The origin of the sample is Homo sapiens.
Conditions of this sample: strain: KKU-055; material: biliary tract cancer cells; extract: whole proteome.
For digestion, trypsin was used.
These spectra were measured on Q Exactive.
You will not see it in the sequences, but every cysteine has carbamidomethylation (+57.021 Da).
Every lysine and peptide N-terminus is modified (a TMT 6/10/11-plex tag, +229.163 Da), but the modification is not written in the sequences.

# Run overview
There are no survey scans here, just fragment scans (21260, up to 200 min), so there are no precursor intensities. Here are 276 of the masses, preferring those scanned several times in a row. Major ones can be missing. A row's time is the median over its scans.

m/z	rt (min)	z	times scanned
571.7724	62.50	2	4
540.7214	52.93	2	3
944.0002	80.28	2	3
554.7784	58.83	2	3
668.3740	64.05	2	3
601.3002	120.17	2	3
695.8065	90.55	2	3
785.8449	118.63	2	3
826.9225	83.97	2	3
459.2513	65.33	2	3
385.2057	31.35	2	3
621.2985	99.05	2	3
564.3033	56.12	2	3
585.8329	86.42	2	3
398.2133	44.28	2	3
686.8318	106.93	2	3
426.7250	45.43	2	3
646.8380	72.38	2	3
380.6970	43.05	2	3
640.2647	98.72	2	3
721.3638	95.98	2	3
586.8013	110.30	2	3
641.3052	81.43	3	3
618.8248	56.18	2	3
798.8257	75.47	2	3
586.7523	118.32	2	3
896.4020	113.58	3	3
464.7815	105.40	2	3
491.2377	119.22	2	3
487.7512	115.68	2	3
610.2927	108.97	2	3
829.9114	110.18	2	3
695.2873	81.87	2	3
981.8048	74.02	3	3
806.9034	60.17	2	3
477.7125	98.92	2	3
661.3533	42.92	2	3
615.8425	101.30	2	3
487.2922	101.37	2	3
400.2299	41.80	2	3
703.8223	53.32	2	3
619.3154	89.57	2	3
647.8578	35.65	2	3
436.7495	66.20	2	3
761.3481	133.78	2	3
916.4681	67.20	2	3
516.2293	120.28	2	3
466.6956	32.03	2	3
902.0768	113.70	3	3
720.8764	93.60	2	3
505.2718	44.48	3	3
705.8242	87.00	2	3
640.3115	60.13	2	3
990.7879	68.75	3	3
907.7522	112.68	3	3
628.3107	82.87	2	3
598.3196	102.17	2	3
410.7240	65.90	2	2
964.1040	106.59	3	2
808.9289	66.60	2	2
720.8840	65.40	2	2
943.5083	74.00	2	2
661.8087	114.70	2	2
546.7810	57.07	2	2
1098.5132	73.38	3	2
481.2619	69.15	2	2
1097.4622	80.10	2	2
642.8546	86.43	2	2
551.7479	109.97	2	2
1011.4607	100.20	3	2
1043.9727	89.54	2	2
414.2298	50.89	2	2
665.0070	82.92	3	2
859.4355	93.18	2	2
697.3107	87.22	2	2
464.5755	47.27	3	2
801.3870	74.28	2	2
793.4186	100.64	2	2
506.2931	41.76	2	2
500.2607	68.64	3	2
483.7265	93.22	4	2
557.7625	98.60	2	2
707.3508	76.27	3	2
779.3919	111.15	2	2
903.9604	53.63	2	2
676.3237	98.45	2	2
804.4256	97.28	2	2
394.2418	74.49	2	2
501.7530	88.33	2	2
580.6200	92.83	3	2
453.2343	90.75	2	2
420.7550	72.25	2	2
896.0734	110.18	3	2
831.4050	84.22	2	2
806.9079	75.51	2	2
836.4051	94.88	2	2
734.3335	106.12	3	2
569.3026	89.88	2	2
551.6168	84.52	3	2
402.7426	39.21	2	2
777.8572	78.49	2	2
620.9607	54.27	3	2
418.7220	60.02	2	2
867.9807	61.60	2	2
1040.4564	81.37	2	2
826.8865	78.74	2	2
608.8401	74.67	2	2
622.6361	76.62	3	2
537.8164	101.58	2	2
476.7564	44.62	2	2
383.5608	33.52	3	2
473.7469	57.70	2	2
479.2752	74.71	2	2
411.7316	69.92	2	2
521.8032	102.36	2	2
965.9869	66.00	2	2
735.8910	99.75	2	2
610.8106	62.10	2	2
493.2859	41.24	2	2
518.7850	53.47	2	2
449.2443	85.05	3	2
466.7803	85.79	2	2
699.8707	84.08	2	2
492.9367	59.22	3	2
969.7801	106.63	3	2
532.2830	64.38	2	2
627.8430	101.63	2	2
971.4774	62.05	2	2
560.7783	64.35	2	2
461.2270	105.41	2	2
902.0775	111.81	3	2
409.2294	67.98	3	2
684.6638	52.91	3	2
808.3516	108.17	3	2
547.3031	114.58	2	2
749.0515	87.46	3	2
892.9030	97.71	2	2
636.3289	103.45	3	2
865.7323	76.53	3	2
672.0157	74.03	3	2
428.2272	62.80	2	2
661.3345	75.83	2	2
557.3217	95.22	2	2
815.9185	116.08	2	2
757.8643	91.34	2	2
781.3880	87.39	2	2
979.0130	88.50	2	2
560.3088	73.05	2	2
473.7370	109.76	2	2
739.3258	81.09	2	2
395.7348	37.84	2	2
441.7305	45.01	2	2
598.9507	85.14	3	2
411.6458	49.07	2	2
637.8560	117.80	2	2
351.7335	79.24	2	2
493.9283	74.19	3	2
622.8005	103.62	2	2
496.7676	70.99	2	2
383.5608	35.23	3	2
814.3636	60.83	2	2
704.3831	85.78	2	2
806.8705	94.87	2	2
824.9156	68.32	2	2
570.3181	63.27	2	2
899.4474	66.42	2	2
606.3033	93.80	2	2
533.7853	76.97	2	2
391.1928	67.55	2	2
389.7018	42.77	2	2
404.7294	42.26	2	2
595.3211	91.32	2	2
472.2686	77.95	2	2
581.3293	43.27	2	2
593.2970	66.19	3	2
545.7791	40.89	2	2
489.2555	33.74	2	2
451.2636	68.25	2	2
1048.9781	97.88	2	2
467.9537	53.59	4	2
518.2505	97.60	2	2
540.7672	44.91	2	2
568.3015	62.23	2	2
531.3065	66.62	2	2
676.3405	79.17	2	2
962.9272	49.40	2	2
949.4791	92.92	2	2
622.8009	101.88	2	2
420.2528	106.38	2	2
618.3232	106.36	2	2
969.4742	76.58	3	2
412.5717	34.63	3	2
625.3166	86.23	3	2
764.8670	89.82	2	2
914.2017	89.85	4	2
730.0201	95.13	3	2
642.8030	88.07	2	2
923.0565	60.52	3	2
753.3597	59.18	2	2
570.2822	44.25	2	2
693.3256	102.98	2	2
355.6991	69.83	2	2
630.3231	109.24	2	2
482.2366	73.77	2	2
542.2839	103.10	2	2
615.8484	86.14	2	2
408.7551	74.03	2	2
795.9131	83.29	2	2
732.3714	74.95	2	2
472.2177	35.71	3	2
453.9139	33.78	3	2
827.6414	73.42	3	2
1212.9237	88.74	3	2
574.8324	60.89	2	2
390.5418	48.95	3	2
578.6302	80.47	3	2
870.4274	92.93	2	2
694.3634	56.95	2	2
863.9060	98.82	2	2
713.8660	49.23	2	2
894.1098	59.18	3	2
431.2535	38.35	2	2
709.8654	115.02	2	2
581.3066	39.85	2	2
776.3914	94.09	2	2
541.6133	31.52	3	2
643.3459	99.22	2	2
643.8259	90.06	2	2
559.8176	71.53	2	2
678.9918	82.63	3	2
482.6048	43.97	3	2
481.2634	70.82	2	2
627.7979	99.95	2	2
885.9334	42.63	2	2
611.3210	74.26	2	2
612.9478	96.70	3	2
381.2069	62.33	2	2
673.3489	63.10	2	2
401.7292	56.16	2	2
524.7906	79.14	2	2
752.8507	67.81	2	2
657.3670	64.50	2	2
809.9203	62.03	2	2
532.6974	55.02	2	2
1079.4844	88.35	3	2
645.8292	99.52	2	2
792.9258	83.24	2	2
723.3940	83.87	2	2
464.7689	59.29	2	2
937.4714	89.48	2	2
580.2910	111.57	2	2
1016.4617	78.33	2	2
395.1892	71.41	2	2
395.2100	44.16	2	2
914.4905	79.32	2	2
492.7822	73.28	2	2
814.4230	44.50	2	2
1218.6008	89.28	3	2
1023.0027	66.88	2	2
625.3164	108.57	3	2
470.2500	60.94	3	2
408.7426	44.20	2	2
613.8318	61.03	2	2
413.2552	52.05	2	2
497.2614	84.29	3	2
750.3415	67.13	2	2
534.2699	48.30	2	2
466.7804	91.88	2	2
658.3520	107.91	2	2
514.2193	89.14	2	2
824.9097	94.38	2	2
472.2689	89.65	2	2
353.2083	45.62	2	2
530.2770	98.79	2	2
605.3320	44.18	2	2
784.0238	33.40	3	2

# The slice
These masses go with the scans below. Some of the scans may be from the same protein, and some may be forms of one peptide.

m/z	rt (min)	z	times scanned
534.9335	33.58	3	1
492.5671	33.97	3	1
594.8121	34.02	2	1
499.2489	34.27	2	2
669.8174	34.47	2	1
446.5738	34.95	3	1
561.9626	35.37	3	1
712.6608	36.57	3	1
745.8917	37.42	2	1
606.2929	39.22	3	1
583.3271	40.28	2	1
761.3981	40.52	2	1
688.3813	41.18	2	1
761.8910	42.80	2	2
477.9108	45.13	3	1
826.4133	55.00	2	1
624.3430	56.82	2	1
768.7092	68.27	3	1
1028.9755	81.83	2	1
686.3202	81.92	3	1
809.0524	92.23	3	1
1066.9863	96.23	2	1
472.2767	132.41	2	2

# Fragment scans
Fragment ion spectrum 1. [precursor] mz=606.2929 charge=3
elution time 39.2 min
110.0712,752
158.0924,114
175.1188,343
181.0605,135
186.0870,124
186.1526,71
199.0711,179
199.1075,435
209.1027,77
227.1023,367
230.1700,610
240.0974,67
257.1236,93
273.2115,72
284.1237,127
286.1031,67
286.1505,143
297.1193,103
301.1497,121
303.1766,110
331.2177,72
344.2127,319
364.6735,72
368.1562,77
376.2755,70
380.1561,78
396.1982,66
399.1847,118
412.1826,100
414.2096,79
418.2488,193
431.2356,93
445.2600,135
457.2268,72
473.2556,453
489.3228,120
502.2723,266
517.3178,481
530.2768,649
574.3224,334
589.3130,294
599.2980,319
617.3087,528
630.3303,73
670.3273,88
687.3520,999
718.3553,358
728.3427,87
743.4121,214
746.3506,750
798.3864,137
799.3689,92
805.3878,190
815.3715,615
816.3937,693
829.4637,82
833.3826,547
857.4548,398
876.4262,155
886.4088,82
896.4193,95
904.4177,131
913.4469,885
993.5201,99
Peak assignments: 687.35 y6; 913.45 y8; 746.35 b5; 816.39 y7; 530.28 b3; 815.37 b6-18; 230.17 tag ion; 833.38 b6; 617.31 b4; 473.26 b2; 199.11 int. PE-28; 227.10 int. PE; 718.36 a5; 175.12 y1; 344.21 b1; 599.30 b4-18; 589.31 a4; 502.27 y4; 805.39 a6; 876.43 a7; 286.15 y2-17; 798.39 y7-18; 445.26 a2; 904.42 b7; 284.12 int. PEG; 186.09 int. GQ; 158.09 y1-17; 303.18 y2; 412.18 int. PEGQ; 896.42 y8-17; 257.12 int. QQ; 431.24 y3; 799.37 y7-17; 670.33 y6-17; 728.34 b5-18; 886.41 b7-18; 414.21 y3-17; 630.33 y5; 457.23 y8^2
What it could be:
#1 NEGSESAPEGQAQQR	99%
Protein: Y-box-binding protein 1 (YBX1, P67809)

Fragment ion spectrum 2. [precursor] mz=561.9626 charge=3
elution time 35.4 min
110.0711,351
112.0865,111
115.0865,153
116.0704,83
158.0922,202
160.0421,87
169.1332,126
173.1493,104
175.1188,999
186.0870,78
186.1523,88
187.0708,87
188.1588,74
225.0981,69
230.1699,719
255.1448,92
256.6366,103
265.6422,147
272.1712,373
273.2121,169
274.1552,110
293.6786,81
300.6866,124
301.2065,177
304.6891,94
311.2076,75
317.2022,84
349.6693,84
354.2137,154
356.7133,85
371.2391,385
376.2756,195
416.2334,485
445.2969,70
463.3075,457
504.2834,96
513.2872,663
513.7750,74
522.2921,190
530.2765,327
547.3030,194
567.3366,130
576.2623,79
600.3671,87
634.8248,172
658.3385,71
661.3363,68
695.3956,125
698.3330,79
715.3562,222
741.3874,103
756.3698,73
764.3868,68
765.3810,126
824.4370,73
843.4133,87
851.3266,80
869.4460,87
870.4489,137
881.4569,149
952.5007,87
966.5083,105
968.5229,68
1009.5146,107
Peak assignments: 175.12 y1; 230.17 tag ion; 416.23 b2; 371.24 y3; 530.28 b3; 715.36 b5; 158.09 y1-17; 301.21 b1; 634.82 y12^2; 273.21 a1; 354.21 y3-17; 881.46 y8-17; 567.34 y5-17; 695.40 y6-17; 112.09 immonium R-17; 1009.51 y10-17; 952.50 y9-17; 843.41 b7; 187.07 int. GE; 356.71 y6^2; 698.33 b5-17; 186.09 int. QG; 513.78 y10^2; 824.44 y7-17; 658.34 b4
What it could be:
#1 ADNQGAGEQGRPVR	99%
Protein: Y-box-binding protein 1 (YBX1, P67809)

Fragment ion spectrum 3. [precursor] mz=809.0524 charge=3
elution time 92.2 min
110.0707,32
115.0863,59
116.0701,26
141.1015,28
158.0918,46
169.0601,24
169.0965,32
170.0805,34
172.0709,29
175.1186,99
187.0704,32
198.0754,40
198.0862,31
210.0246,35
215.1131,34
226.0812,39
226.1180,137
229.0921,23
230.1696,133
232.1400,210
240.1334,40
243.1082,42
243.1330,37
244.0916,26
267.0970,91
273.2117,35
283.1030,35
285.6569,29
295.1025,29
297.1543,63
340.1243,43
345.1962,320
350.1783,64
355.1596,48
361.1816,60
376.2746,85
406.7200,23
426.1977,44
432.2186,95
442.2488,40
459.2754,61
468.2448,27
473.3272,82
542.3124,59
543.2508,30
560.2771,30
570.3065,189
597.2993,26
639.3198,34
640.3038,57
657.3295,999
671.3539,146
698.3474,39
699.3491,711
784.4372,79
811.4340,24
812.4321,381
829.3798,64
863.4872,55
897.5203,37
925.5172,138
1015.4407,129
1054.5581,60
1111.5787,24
Peak assignments: 657.33 y6; 699.35 b4; 812.43 b5; 345.20 b1; 232.14 y2; 570.31 b3; 671.35 a4; 925.52 b6; 226.12 int. PQ; 230.17 tag ion; 1015.44 y10; 175.12 y1; 432.22 y4; 784.44 a5; 829.38 y8; 297.15 int. PQA; 361.18 y3; 1054.56 b7; 542.31 a3; 640.30 y6-17; 355.16 int. PQE; 158.09 y1-17; 426.20 int. PQAE; 243.11 int. NQ; 442.25 b2; 226.08 int. EGG-18; 243.13 int. EL; 897.52 a6; 215.11 y2-17; 639.32 y6-18; 187.07 int. EG; 560.28 y5; 543.25 y5-17; 172.07 int. GN; 468.24 int. PQEL; 244.09 int. EGG; 169.06 int. EG-18; 1111.58 b8; 229.09 int. GGN
What it could be:
#1 DPQELLEGGNQGEGDPQAEGR	99%
Protein: Protein phosphatase 1F (PPM1F, P49593)

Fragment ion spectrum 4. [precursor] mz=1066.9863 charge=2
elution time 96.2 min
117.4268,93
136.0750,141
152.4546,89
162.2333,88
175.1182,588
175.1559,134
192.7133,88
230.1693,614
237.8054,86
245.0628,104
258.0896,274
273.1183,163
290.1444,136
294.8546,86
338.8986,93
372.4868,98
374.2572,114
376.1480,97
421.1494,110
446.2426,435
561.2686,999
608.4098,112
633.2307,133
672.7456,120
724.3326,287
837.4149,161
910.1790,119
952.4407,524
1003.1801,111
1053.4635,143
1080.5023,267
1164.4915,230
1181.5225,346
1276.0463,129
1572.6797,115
Peak assignments: 561.27 b3; 230.17 tag ion; 175.12 y1; 952.44 b6; 446.24 b2; 1181.52 y9; 724.33 b4; 258.09 int. PC; 1080.50 b7; 1164.49 y9-17; 273.12 y2-17; 837.41 b5; 1053.46 y8; 136.08 immonium Y; 290.14 y2; 1572.68 y12; 421.15 int. PCY
What it could be:
#1 TDDYLDQPCYETIN[Deamidated]R	99%
Protein: Rab GDP dissociation inhibitor beta (GDI2, P50395)

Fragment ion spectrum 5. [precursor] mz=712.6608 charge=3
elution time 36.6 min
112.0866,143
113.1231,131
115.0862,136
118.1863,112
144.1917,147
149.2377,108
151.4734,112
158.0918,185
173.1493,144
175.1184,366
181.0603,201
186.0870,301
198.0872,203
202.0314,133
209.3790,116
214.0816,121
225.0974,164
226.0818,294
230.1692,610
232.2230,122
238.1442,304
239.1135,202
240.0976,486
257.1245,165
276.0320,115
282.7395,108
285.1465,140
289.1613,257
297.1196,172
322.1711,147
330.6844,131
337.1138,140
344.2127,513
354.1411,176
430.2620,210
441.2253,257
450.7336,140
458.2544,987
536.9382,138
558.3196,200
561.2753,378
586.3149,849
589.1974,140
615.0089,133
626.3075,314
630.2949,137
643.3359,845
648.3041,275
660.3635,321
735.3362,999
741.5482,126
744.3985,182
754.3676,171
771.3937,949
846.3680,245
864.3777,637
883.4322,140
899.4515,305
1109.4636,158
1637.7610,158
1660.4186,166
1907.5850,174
Peak assignments: 735.34 y8; 458.25 b2; 771.39 b5; 586.31 b3; 643.34 b4; 864.38 y9; 230.17 tag ion; 344.21 b1; 561.28 y6; 175.12 y1; 626.31 b4-17; 899.45 b6; 186.09 int. QG; 648.30 y7; 441.23 b2-17; 289.16 y3; 846.37 y9-18; 430.26 a2; 558.32 a3; 158.09 y1-17; 754.37 b5-17; 257.12 int. QQ; 1109.46 y11; 112.09 immonium R-17; 630.29 y7-18
What it could be:
#1 NNQGQQQNMESSGSQGGR	99%
Protein: TATA-binding protein-associated factor 2N (TAF15, Q92804)

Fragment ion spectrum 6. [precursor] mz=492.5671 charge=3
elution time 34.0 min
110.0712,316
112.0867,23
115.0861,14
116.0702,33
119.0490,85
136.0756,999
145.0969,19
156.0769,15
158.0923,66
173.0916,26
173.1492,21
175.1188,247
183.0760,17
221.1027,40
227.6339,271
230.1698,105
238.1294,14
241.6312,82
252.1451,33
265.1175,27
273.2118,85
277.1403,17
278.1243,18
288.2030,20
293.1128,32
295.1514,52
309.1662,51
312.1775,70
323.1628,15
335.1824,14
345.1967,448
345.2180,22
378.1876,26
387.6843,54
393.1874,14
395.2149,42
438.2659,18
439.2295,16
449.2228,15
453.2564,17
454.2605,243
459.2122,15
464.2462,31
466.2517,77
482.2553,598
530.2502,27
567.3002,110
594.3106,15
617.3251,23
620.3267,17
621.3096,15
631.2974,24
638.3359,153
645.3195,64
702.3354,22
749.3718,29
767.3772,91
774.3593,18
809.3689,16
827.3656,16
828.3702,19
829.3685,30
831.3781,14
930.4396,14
Peak assignments: 136.08 immonium Y; 482.26 b2; 345.20 b1; 110.07 immonium H; 175.12 y1; 454.26 a2; 638.34 y6-64; 567.30 y5-64; 230.17 tag ion; 767.38 y7-64; 241.63 b2^2; 466.25 y4-64; 312.18 y2; 158.09 y1-17; 645.32 b3; 387.68 b4^2; 295.15 y2-17; 395.21 y3-64; 293.11 int. YE; 464.25 b2-18; 530.25 y4; 265.12 int. YE-28; 173.09 int. AT; 631.30 y5; 112.09 immonium R-17; 617.33 a3; 702.34 y6; 145.10 int. AT-28; 774.36 b4; 323.16 b3^2; 459.21 y3; 930.44 y8-64; 831.38 y7
What it could be:
#1 DHYEATAM[Oxidation]HR	99%
Protein: 26S proteasome non-ATPase regulatory subunit 10 (PSMD10, O75832)

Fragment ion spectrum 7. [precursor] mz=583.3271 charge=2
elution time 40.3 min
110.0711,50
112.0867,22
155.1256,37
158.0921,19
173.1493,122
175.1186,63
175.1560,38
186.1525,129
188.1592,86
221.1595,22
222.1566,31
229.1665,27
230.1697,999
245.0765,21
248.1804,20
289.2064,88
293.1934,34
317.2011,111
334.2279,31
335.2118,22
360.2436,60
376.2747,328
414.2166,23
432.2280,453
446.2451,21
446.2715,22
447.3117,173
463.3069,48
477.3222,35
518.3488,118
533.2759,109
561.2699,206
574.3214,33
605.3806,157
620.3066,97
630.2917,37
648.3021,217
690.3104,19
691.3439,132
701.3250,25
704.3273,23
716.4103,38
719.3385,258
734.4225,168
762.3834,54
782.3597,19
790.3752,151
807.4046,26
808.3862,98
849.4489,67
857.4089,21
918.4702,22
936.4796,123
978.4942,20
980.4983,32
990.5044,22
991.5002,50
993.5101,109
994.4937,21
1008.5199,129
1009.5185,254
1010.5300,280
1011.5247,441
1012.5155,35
Peak assignments: 230.17 tag ion; 432.23 b2; 376.27 y1; 719.34 b5; 648.30 b4; 561.27 b3; 447.31 y2; 734.42 y5; 605.38 y4; 790.38 b6; 691.34 a5; 518.35 y3; 317.20 b1; 533.28 a3; 620.31 a4; 289.21 a1; 849.45 y6; 762.38 a6; 716.41 y5-18; 630.29 b4-18; 574.32 precursor-18^2; 701.33 b5-18; 414.22 b2-18; 245.08 int. DE
What it could be:
#1 SDESAAK	99%
Protein: Pumilio homolog 3 (PUM3, Q15397)

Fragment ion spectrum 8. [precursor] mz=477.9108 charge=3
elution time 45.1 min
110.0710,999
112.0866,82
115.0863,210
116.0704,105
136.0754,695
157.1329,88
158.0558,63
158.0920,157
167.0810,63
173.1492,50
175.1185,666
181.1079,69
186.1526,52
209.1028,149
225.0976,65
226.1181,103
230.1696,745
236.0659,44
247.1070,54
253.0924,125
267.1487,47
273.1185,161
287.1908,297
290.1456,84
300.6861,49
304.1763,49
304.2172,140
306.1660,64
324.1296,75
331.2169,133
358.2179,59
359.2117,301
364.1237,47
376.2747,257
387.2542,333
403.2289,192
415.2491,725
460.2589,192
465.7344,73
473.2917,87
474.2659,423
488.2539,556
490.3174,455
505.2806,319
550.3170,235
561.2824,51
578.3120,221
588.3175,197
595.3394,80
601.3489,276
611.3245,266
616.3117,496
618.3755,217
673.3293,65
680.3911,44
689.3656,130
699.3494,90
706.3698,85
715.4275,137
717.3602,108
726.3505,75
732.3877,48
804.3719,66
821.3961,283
Peak assignments: 110.07 immonium H; 230.17 tag ion; 415.25 b2; 136.08 immonium Y; 175.12 y1; 474.27 y4; 387.25 a2; 287.19 b1; 821.40 b5; 611.32 y5; 550.32 a3; 578.31 b3; 403.23 y3; 273.12 y2-17; 158.09 y1-17; 209.10 int. HA; 253.09 int. DH; 706.37 b4; 290.15 y2; 112.09 immonium R-17; 324.13 int. DHA; 726.35 y6; 181.11 int. HA-28; 804.37 b5-17; 225.10 int. DH-28; 306.17 y5^2; 561.28 b3-17
What it could be:
#1 GQYQDHAIDR	99%
Protein: Scaffold attachment factor B2 (SAFB2, Q14151)

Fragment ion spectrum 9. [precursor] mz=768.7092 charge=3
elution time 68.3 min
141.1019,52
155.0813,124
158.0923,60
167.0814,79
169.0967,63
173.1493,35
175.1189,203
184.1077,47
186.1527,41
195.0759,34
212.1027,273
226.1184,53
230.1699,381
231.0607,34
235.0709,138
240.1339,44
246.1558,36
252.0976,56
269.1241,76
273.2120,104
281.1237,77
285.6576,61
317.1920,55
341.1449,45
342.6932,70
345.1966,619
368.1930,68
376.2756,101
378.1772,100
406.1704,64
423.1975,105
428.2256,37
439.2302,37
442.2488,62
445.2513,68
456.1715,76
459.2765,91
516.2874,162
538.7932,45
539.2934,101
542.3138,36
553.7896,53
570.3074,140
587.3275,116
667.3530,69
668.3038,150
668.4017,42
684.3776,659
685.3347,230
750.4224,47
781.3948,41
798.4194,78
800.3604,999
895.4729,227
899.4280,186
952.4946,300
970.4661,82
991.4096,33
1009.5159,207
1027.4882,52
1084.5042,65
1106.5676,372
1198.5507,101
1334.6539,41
Peak assignments: 800.36 b5; 684.38 y7; 345.20 b1; 230.17 tag ion; 1106.57 y12; 952.49 y10; 212.10 int. NP; 685.33 b4; 895.47 y9; 1009.52 y11; 175.12 y1; 899.43 b6; 516.29 y5; 668.30 b4-17; 570.31 b3; 155.08 int. PG; 587.33 y6; 423.20 int. PGGPN; 1198.55 b10; 970.47 b7; 798.42 y8; 269.12 int. GNP; 456.17 int. PQDD; 342.69 y7^2; 667.35 y7-17; 368.19 int. PAAQ; 445.25 y4; 1084.50 b9; 169.10 int. PA; 442.25 b2; 158.09 y1-17; 317.19 y3; 553.79 y12^2; 226.12 int. PQ; 1027.49 b8; 141.10 int. PA-28; 184.11 int. NP-28; 341.14 int. PQD; 240.13 int. PAA; 781.39 y8-17; 1334.65 y15; 439.23 int. PAAQA; 428.23 y4-17; 542.31 a3; 246.16 y2; 231.06 int. DD
What it could be:
#1 DPQDDVAGGNPGGPNPAAQAAR	99%
Protein: COUP transcription factor 1 (NR2F1, P10589)

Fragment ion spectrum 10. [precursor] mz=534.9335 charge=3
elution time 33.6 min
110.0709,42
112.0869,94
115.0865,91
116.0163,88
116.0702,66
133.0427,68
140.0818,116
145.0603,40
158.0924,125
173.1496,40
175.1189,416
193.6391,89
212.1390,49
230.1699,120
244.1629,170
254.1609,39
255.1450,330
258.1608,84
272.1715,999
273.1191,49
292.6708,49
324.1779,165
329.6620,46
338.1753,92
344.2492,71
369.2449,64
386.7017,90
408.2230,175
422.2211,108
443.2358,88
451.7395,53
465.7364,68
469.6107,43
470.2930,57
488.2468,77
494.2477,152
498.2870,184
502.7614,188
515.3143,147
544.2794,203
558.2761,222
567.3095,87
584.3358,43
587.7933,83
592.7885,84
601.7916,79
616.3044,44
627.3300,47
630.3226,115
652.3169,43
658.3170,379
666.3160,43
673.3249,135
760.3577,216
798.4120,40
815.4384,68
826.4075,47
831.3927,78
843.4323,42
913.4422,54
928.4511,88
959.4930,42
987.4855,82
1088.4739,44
Peak assignments: 272.17 y2; 175.12 y1; 658.32 b3-17; 255.15 y2-17; 558.28 b8^2; 760.36 y7; 498.29 b2-17; 494.25 b7^2; 515.31 b2; 673.32 y6; 158.09 y1-17; 230.17 tag ion; 422.22 b5^2; 112.09 immonium R-17; 338.18 b3^2; 386.70 b4^2; 193.64 b1^2; 928.45 y9; 592.79 b9-18^2; 258.16 b2^2; 987.49 b7; 601.79 b9^2; 831.39 y8; 488.25 y4; 465.74 b6^2; 815.44 a5; 133.04 immonium C(cam); 913.44 b6-17; 273.12 int. SGQ; 826.41 b5-17; 329.66 b3-17^2; 616.30 y5; 1088.47 y10; 666.32 b10^2; 843.43 b5; 959.49 a7; 145.06 int. SG; 254.16 y2-18
What it could be:
#1 RECPASGQSEPR	99%
Protein: Trimethylguanosine synthase (TGS1, Q96RS0)

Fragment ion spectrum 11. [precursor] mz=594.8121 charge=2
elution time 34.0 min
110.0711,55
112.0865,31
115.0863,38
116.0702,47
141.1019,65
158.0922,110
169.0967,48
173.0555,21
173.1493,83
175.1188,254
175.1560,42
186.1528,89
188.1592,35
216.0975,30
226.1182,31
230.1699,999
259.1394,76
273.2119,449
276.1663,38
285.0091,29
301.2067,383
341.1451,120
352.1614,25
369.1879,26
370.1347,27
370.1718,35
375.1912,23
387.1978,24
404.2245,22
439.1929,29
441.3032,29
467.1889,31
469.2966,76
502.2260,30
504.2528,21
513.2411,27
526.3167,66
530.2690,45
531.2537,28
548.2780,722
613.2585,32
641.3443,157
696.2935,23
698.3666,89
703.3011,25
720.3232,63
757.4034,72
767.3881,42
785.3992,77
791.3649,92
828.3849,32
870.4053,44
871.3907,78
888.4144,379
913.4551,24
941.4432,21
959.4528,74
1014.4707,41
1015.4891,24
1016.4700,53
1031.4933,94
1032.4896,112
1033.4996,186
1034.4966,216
Peak assignments: 230.17 tag ion; 548.28 y5; 273.21 a1; 301.21 b1; 888.41 y9; 175.12 y1; 641.34 b5; 341.15 int. PAGD; 158.09 y1-17; 791.36 y8; 698.37 b6; 871.39 y9-17; 785.40 b7; 259.14 y2-17; 469.30 b3; 757.40 a7; 526.32 b4; 141.10 int. PA-28; 720.32 y7; 169.10 int. PA; 530.27 y5-18; 870.41 y9-18; 767.39 b7-18; 276.17 y2; 226.12 int. PAG; 112.09 immonium R-17; 216.10 int. SQ; 441.30 a3; 531.25 y5-17; 703.30 y7-17; 913.46 b8; 387.20 y3-17; 404.22 y3; 173.06 int. GD
What it could be:
#1 APAGDGSQTR	99%
Protein: HAUS augmin-like complex subunit 8 (HAUS8, Q9BT25)

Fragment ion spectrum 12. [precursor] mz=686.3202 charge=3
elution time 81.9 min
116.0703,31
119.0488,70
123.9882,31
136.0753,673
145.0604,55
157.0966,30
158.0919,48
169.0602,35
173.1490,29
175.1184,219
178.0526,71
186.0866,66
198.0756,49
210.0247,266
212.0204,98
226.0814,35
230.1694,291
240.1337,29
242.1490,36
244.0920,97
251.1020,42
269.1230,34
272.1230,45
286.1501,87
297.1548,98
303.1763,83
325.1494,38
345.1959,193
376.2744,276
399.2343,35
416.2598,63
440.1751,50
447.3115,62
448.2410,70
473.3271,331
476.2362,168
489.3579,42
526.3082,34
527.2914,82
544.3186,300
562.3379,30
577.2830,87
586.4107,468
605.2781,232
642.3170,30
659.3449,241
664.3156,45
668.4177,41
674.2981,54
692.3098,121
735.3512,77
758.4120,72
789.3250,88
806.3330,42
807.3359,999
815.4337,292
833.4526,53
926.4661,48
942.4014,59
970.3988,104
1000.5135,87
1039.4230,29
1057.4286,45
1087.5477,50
Peak assignments: 807.34 b5; 136.08 immonium Y; 544.32 y4; 815.43 y7; 230.17 tag ion; 659.34 y5; 605.28 b3; 175.12 y1; 345.20 b1; 476.24 b2; 692.31 b4; 970.40 b6; 244.09 int. DQ; 789.33 b5-18; 286.15 y2-17; 577.28 a3; 1000.51 y9; 303.18 y2; 527.29 y4-17; 758.41 y6; 448.24 a2; 186.09 int. GQ; 416.26 y3; 942.40 a6; 145.06 int. SG; 674.30 b4-18; 1087.55 y10; 158.09 y1-17; 926.47 y8-17; 664.32 a4; 272.12 int. GVD; 1057.43 b7; 251.10 int. YS; 242.15 int. QL; 399.23 y3-17; 526.31 y4-18; 157.10 int. GV; 642.32 y5-17; 1039.42 b7-18
What it could be:
#1 DMESDYSGQGVDQLQR	99%
Protein: Thymidylate synthase (TYMS, P04818)

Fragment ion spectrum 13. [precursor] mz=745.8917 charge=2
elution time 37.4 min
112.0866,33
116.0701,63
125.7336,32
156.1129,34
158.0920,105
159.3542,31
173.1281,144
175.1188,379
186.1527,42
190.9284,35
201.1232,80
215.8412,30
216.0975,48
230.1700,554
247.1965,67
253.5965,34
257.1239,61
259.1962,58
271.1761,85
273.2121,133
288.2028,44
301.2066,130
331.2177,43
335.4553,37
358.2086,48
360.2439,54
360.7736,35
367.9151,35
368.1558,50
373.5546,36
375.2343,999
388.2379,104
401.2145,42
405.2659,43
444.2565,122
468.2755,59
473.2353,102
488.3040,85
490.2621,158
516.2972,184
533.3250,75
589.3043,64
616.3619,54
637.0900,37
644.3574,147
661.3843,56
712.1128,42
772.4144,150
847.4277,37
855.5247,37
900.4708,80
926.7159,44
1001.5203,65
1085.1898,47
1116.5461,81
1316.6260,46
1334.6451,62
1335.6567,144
Peak assignments: 375.23 y3; 230.17 tag ion; 175.12 y1; 516.30 b3; 490.26 y4; 772.41 b5; 644.36 b4; 173.13 int. SI-28; 273.21 a1; 301.21 b1; 158.09 y1-17; 388.24 b2; 473.24 y4-17; 488.30 a3; 271.18 y2-17; 1116.55 b8; 201.12 int. SI; 900.47 b6; 1001.52 b7; 257.12 int. QQ; 360.24 a2; 616.36 a4; 216.10 int. SQ; 358.21 y3-17; 288.20 y2; 847.43 y7; 112.09 immonium R-17
What it could be:
#1 ASQQQQTN[Deamidated]SIR	99%
Protein: Nibrin (NBN, O60934)

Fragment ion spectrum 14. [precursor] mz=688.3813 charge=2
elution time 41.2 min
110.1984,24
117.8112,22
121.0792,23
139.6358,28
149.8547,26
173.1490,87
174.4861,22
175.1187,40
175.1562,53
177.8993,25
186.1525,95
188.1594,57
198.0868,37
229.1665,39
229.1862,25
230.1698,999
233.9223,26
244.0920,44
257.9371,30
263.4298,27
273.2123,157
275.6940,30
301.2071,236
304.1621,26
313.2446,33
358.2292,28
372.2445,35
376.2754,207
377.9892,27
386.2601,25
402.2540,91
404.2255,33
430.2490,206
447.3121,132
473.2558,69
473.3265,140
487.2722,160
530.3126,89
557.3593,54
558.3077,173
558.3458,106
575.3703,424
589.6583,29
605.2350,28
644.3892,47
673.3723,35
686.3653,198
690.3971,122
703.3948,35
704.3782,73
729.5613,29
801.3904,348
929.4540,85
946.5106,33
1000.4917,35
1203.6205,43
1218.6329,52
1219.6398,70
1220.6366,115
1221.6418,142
Peak assignments: 230.17 tag ion; 575.37 y3; 801.39 b6; 301.21 b1; 376.28 y1; 430.25 b2; 686.37 b5; 558.31 b4; 487.27 b3; 273.21 a1; 447.31 y2; 690.40 y4; 558.35 y3-17; 402.25 a2; 530.31 a4; 929.45 b7; 557.36 y3-18; 244.09 int. QN[Deamidated]; 673.37 y4-17; 1000.49 b8; 946.51 y7
What it could be:
#1 AEGAQN[Deamidated]QAK	99%
Protein: Ribosome-binding protein 1 (RRBP1, Q9P2E9)

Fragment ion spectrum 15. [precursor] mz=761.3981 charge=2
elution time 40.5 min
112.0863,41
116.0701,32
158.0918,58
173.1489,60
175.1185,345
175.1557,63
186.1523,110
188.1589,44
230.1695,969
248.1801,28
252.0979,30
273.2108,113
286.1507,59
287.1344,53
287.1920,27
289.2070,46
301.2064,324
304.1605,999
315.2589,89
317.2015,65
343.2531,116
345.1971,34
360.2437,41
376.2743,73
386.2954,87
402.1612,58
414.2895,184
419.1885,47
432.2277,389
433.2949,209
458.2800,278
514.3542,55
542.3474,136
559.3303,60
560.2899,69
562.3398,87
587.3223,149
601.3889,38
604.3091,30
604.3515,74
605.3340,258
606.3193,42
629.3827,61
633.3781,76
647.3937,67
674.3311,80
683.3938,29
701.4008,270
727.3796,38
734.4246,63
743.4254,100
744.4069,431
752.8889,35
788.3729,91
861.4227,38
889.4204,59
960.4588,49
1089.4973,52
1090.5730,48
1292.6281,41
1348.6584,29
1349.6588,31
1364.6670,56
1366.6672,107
Peak assignments: 230.17 tag ion; 432.23 b2; 433.29 y2; 788.37 b5; 562.34 y3; 674.33 b4; 633.38 y4; 376.27 y1; 560.29 b3; 317.20 b1; 734.42 y5; 889.42 b6; 1089.50 b8; 960.46 b7; 1090.57 y8; 289.21 a1; 861.42 a6; 752.89 precursor-17^2
What it could be:
#1 SDQNNTAEGK	99%
Protein: THUMP domain-containing protein 1 (THUMPD1, Q9NXG2)

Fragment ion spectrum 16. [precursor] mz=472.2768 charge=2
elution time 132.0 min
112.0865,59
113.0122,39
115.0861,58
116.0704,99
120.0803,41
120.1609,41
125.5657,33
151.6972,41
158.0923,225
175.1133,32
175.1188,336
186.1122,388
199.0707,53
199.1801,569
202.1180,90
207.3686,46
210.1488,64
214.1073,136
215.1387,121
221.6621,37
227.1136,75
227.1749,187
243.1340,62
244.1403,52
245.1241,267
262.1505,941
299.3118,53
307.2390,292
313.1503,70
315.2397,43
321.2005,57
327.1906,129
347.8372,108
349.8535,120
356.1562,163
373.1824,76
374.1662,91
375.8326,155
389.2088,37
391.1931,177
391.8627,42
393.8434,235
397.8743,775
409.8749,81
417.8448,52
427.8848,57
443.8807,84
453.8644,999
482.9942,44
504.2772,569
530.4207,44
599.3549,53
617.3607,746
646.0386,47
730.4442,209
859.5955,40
Peak assignments: no assignments
What it could be: no reliable match

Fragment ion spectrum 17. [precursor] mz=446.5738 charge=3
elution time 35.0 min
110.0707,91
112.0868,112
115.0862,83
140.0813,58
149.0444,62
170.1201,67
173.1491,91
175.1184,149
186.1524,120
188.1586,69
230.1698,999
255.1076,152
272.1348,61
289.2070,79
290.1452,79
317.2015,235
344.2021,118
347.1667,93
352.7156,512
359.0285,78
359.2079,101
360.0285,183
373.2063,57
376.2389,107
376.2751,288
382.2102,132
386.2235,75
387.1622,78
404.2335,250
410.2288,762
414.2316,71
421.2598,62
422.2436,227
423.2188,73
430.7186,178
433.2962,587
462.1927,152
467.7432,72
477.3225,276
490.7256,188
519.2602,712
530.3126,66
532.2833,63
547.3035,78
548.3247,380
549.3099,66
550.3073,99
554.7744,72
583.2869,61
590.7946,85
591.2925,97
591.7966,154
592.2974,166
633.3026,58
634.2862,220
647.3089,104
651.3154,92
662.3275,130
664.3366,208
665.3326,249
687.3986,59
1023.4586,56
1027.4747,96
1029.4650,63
Peak assignments: 230.17 tag ion; 410.23 y5^2; 519.26 b3; 433.30 y2; 352.72 y4^2; 548.32 y3; 376.28 y1; 404.23 b2; 317.20 b1; 634.29 b4; 344.20 y4-17^2; 112.09 immonium R-17; 376.24 a2; 289.21 a1; 387.16 int. N[Deamidated]DR; 386.22 b2-18; 467.74 y6^2; 530.31 y3-18; 272.13 int. DR; 687.40 y4-17
What it could be:
#1 SSN[Deamidated]DRDGK	99%
Protein: Splicing regulatory glutamine/lysine-rich protein 1 (SREK1, Q8WXA9)

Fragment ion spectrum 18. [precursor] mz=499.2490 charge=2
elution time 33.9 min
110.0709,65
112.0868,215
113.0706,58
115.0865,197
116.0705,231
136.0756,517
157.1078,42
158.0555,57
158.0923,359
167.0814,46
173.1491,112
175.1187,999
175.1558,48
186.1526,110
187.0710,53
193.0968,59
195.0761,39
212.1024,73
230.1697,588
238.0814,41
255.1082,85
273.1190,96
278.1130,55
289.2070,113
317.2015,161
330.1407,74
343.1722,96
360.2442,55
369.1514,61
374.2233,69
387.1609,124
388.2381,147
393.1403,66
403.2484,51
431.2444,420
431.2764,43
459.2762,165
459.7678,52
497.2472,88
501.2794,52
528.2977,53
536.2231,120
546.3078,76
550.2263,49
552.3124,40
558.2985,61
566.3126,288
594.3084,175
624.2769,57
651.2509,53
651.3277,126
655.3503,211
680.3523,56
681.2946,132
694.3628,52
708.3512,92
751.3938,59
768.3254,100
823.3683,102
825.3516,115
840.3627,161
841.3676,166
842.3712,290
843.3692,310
Peak assignments: 175.12 y1; 230.17 tag ion; 136.08 immonium Y; 431.24 b3; 158.09 y1-17; 566.31 a4; 112.09 immonium R-17; 594.31 b4; 317.20 b1; 681.29 y7; 651.33 b5; 387.16 y4-17; 289.21 a1; 273.12 y2-17; 708.35 b6; 330.14 y3-17; 374.22 b2; 393.14 int. YGGD; 624.28 y6; 680.35 a6; 278.11 int. GGY; 403.25 a3; 550.23 y5-17; 157.11 y1-18
What it could be:
#1 SGGYGGDR	99%
Protein: TATA-binding protein-associated factor 2N (TAF15, Q92804)

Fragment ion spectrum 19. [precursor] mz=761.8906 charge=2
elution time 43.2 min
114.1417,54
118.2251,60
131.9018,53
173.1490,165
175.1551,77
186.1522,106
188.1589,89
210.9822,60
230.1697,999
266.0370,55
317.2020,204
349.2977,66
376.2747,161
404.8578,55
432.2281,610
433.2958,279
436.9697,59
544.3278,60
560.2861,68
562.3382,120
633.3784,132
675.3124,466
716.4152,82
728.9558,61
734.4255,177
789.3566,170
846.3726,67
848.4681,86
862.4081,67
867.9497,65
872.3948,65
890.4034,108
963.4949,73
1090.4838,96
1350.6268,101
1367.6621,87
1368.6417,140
Compared with scan 15, the neutral mass is about 0.98 Da heavier. Shared peaks include that scan's b1, b2, b3, y1, y2, y3, y4 and y5. Moved by the same mass: that scan's b4 to 675.31, b5 to 789.36, b6 to 890.40, b8 to 1090.48.
Peak assignments: 230.17 tag ion; 432.23 b2; 675.31 b4; 433.30 y2; 317.20 b1; 734.43 y5; 789.36 b5; 376.27 y1; 633.38 y4; 562.34 y3; 890.40 b6; 1090.48 b8; 848.47 y6; 716.42 y5-18; 963.49 y7; 560.29 b3; 862.41 a6; 872.39 b6-18; 544.33 y3-18
What it could be:
#1 SDQN[Deamidated]NTAEGK	98%
Protein: THUMP domain-containing protein 1 (THUMPD1, Q9NXG2)

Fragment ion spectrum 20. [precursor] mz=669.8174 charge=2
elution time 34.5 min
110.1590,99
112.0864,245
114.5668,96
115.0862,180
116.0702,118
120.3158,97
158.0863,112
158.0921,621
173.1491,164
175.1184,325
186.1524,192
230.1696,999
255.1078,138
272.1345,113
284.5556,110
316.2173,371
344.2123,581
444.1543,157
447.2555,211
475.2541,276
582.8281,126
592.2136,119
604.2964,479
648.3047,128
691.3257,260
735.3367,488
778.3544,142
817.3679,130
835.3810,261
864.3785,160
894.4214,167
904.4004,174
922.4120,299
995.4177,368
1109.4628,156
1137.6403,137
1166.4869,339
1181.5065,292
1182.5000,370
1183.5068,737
Relative to scan 5, the neutral mass is about 797.34 Da lighter. The peaks in common include scan 5's b1, y1, y7, y8 and y9.
Peak assignments: 230.17 tag ion; 158.09 y1-17; 344.21 b1; 735.34 y8; 604.30 b3; 316.22 a1; 995.42 y10; 175.12 y1; 922.41 b7; 475.25 b2; 835.38 b6; 691.33 b4; 112.09 immonium R-17; 447.26 a2; 904.40 b7-18; 894.42 a7; 864.38 y9; 778.35 b5; 817.37 b6-18; 648.30 y7; 272.13 y3-17
What it could be:
#1 NMESSGSQGGR	99%
Protein: TATA-binding protein-associated factor 2N (TAF15, Q92804)

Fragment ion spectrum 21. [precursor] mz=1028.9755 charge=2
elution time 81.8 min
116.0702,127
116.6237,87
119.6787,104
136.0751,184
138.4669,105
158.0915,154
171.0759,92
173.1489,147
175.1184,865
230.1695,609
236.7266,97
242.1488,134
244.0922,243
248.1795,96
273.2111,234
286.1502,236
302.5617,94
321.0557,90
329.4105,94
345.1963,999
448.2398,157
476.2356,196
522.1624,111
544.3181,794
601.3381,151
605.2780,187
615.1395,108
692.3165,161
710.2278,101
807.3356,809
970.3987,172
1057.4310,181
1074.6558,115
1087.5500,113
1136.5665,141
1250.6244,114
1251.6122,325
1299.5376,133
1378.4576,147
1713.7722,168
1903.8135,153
The same neutral mass as scan 12, at another charge and at about the same time. The peaks in common include scan 12's b3, b4, b5, b6, b7, y1, y4 and y10.
Peak assignments: 345.20 b1; 175.12 y1; 807.34 b5; 544.32 y4; 230.17 tag ion; 244.09 int. DQ; 286.15 y2-17; 476.24 b2; 605.28 b3; 136.08 immonium Y; 1057.43 b7; 970.40 b6; 692.32 b4; 448.24 a2; 158.09 y1-17; 242.15 int. QL; 1299.54 b10; 1087.55 y10
What it could be:
#1 DMESDYSGQGVDQLQR	99%
Protein: Thymidylate synthase (TYMS, P04818)

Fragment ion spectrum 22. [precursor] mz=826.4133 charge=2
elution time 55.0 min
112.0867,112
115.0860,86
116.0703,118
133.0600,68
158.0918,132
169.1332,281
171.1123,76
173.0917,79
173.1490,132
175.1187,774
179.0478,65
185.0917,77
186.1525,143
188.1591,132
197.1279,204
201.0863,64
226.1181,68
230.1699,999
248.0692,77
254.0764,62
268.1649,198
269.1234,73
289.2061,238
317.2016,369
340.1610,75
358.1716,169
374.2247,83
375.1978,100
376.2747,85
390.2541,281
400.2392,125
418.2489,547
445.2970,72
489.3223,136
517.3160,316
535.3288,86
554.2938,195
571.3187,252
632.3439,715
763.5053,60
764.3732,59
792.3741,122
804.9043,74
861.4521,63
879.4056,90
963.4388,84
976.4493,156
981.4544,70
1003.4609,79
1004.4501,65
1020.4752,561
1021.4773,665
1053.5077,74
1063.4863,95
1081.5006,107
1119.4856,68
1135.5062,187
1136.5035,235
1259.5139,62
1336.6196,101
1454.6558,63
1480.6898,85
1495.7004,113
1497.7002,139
Peak assignments: 230.17 tag ion; 175.12 y1; 632.34 b4; 1021.48 y9 iso1; 1020.48 y9; 418.25 b2; 317.20 b1; 517.32 b3; 169.13 int. PV-28; 390.25 a2; 571.32 y5; 289.21 a1; 1136.50 y10 iso1; 197.13 int. PV; 268.16 int. PVA; 554.29 y5-17; 1135.51 y10; 358.17 y3-17; 489.32 a3; 158.09 y1-17; 400.24 b2-18; 792.37 b5; 112.09 immonium R-17; 1081.50 b8; 375.20 y3; 1063.49 b8-18; 879.41 b6; 173.09 int. AE-28; 248.07 int. CS; 171.11 int. VA; 1053.51 a8; 201.09 int. AE
What it could be:
#1 STVN[Deamidated]CSTTPVAER	99%
Protein: Nuclear pore complex protein Nup88 (NUP88, Q99567)

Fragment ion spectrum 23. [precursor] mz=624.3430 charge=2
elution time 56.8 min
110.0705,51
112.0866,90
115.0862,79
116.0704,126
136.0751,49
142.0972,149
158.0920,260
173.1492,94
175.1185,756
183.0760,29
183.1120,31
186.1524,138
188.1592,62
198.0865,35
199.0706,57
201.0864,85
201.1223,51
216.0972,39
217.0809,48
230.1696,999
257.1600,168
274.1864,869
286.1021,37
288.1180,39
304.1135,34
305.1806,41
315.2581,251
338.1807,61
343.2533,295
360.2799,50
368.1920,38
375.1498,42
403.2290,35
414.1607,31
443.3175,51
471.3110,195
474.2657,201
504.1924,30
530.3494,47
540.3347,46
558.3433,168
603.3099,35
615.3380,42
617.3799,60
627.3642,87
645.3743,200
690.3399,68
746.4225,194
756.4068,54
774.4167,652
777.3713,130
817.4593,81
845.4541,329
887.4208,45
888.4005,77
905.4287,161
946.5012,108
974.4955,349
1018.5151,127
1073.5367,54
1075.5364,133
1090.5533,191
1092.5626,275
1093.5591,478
Peak assignments: 230.17 tag ion; 274.19 y2; 175.12 y1; 774.42 b5; 974.50 b7; 845.45 b6; 343.25 b1; 158.09 y1-17; 315.26 a1; 474.27 y4; 645.37 b4; 471.31 b2; 746.42 a5; 558.34 b3; 257.16 y2-17; 905.43 y8; 777.37 y7; 946.50 a7; 112.09 immonium R-17; 627.36 b4-18; 201.09 int. EA; 817.46 a6; 888.40 y8-17; 690.34 y6; 617.38 a4; 199.07 int. SE-18; 756.41 b5-18; 443.32 a2; 217.08 int. SE; 530.35 a3; 540.33 b3-18; 887.42 y8-18; 375.15 int. SSEA; 615.34 precursor-18^2; 216.10 int. QS; 288.12 int. SEA; 286.10 int. SSE-18; 603.31 y5; 403.23 y3; 198.09 int. QS-18; 304.11 int. SSE; 183.08 int. EA-18
What it could be:
#1 LQSSEAEVR	99%
Protein: Ribosome-binding protein 1 (RRBP1, Q9P2E9)

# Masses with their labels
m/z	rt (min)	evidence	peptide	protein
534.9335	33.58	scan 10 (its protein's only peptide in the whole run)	RECPASGQSEPR	TGS1 (rests on one peptide)
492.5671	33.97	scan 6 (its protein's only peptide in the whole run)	DHYEATAM[Oxidation]HR	PSMD10 (rests on one peptide)
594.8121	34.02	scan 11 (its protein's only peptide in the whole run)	APAGDGSQTR	HAUS8 (rests on one peptide)
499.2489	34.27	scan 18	SGGYGGDR	TAF15
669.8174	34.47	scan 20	NMESSGSQGGR	TAF15
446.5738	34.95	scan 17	SSN[Deamidated]DRDGK	SREK1
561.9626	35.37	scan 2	ADNQGAGEQGRPVR	YBX1
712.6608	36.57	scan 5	NNQGQQQNMESSGSQGGR	TAF15
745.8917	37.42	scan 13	ASQQQQTN[Deamidated]SIR	NBN
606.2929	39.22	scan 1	NEGSESAPEGQAQQR	YBX1
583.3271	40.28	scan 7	SDESAAK	PUM3
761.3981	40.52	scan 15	SDQNNTAEGK	THUMPD1
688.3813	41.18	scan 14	AEGAQN[Deamidated]QAK	RRBP1
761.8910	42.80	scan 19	SDQN[Deamidated]NTAEGK	THUMPD1
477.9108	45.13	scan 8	GQYQDHAIDR	SAFB2
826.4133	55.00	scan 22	STVN[Deamidated]CSTTPVAER	NUP88
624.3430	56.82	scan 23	LQSSEAEVR	RRBP1
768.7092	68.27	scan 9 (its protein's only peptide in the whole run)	DPQDDVAGGNPGGPNPAAQAAR	NR2F1 (rests on one peptide)
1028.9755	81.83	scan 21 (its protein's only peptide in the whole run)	DMESDYSGQGVDQLQR	TYMS (rests on one peptide)
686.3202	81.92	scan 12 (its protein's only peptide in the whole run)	DMESDYSGQGVDQLQR	TYMS (rests on one peptide)
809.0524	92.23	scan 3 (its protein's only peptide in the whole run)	DPQELLEGGNQGEGDPQAEGR	PPM1F (rests on one peptide)
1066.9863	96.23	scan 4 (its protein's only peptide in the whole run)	TDDYLDQPCYETIN[Deamidated]R	GDI2 (rests on one peptide)
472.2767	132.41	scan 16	no label	-

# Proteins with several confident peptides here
- Scans 1 and 2: 2 peptides of Y-box-binding protein 1 (YBX1, P67809). These scans cover residues 171-185 and 221-234 of its 324 residues.
- Scans 5, 18 and 20: 3 peptides of TATA-binding protein-associated factor 2N (TAF15, Q92804). These scans cover residues 84-101 and 546-553 of its 592 residues.
- Scans 14 and 23: 2 peptides of Ribosome-binding protein 1 (RRBP1, Q9P2E9). These scans cover residues 292-300 and 922-930 of its 1410 residues.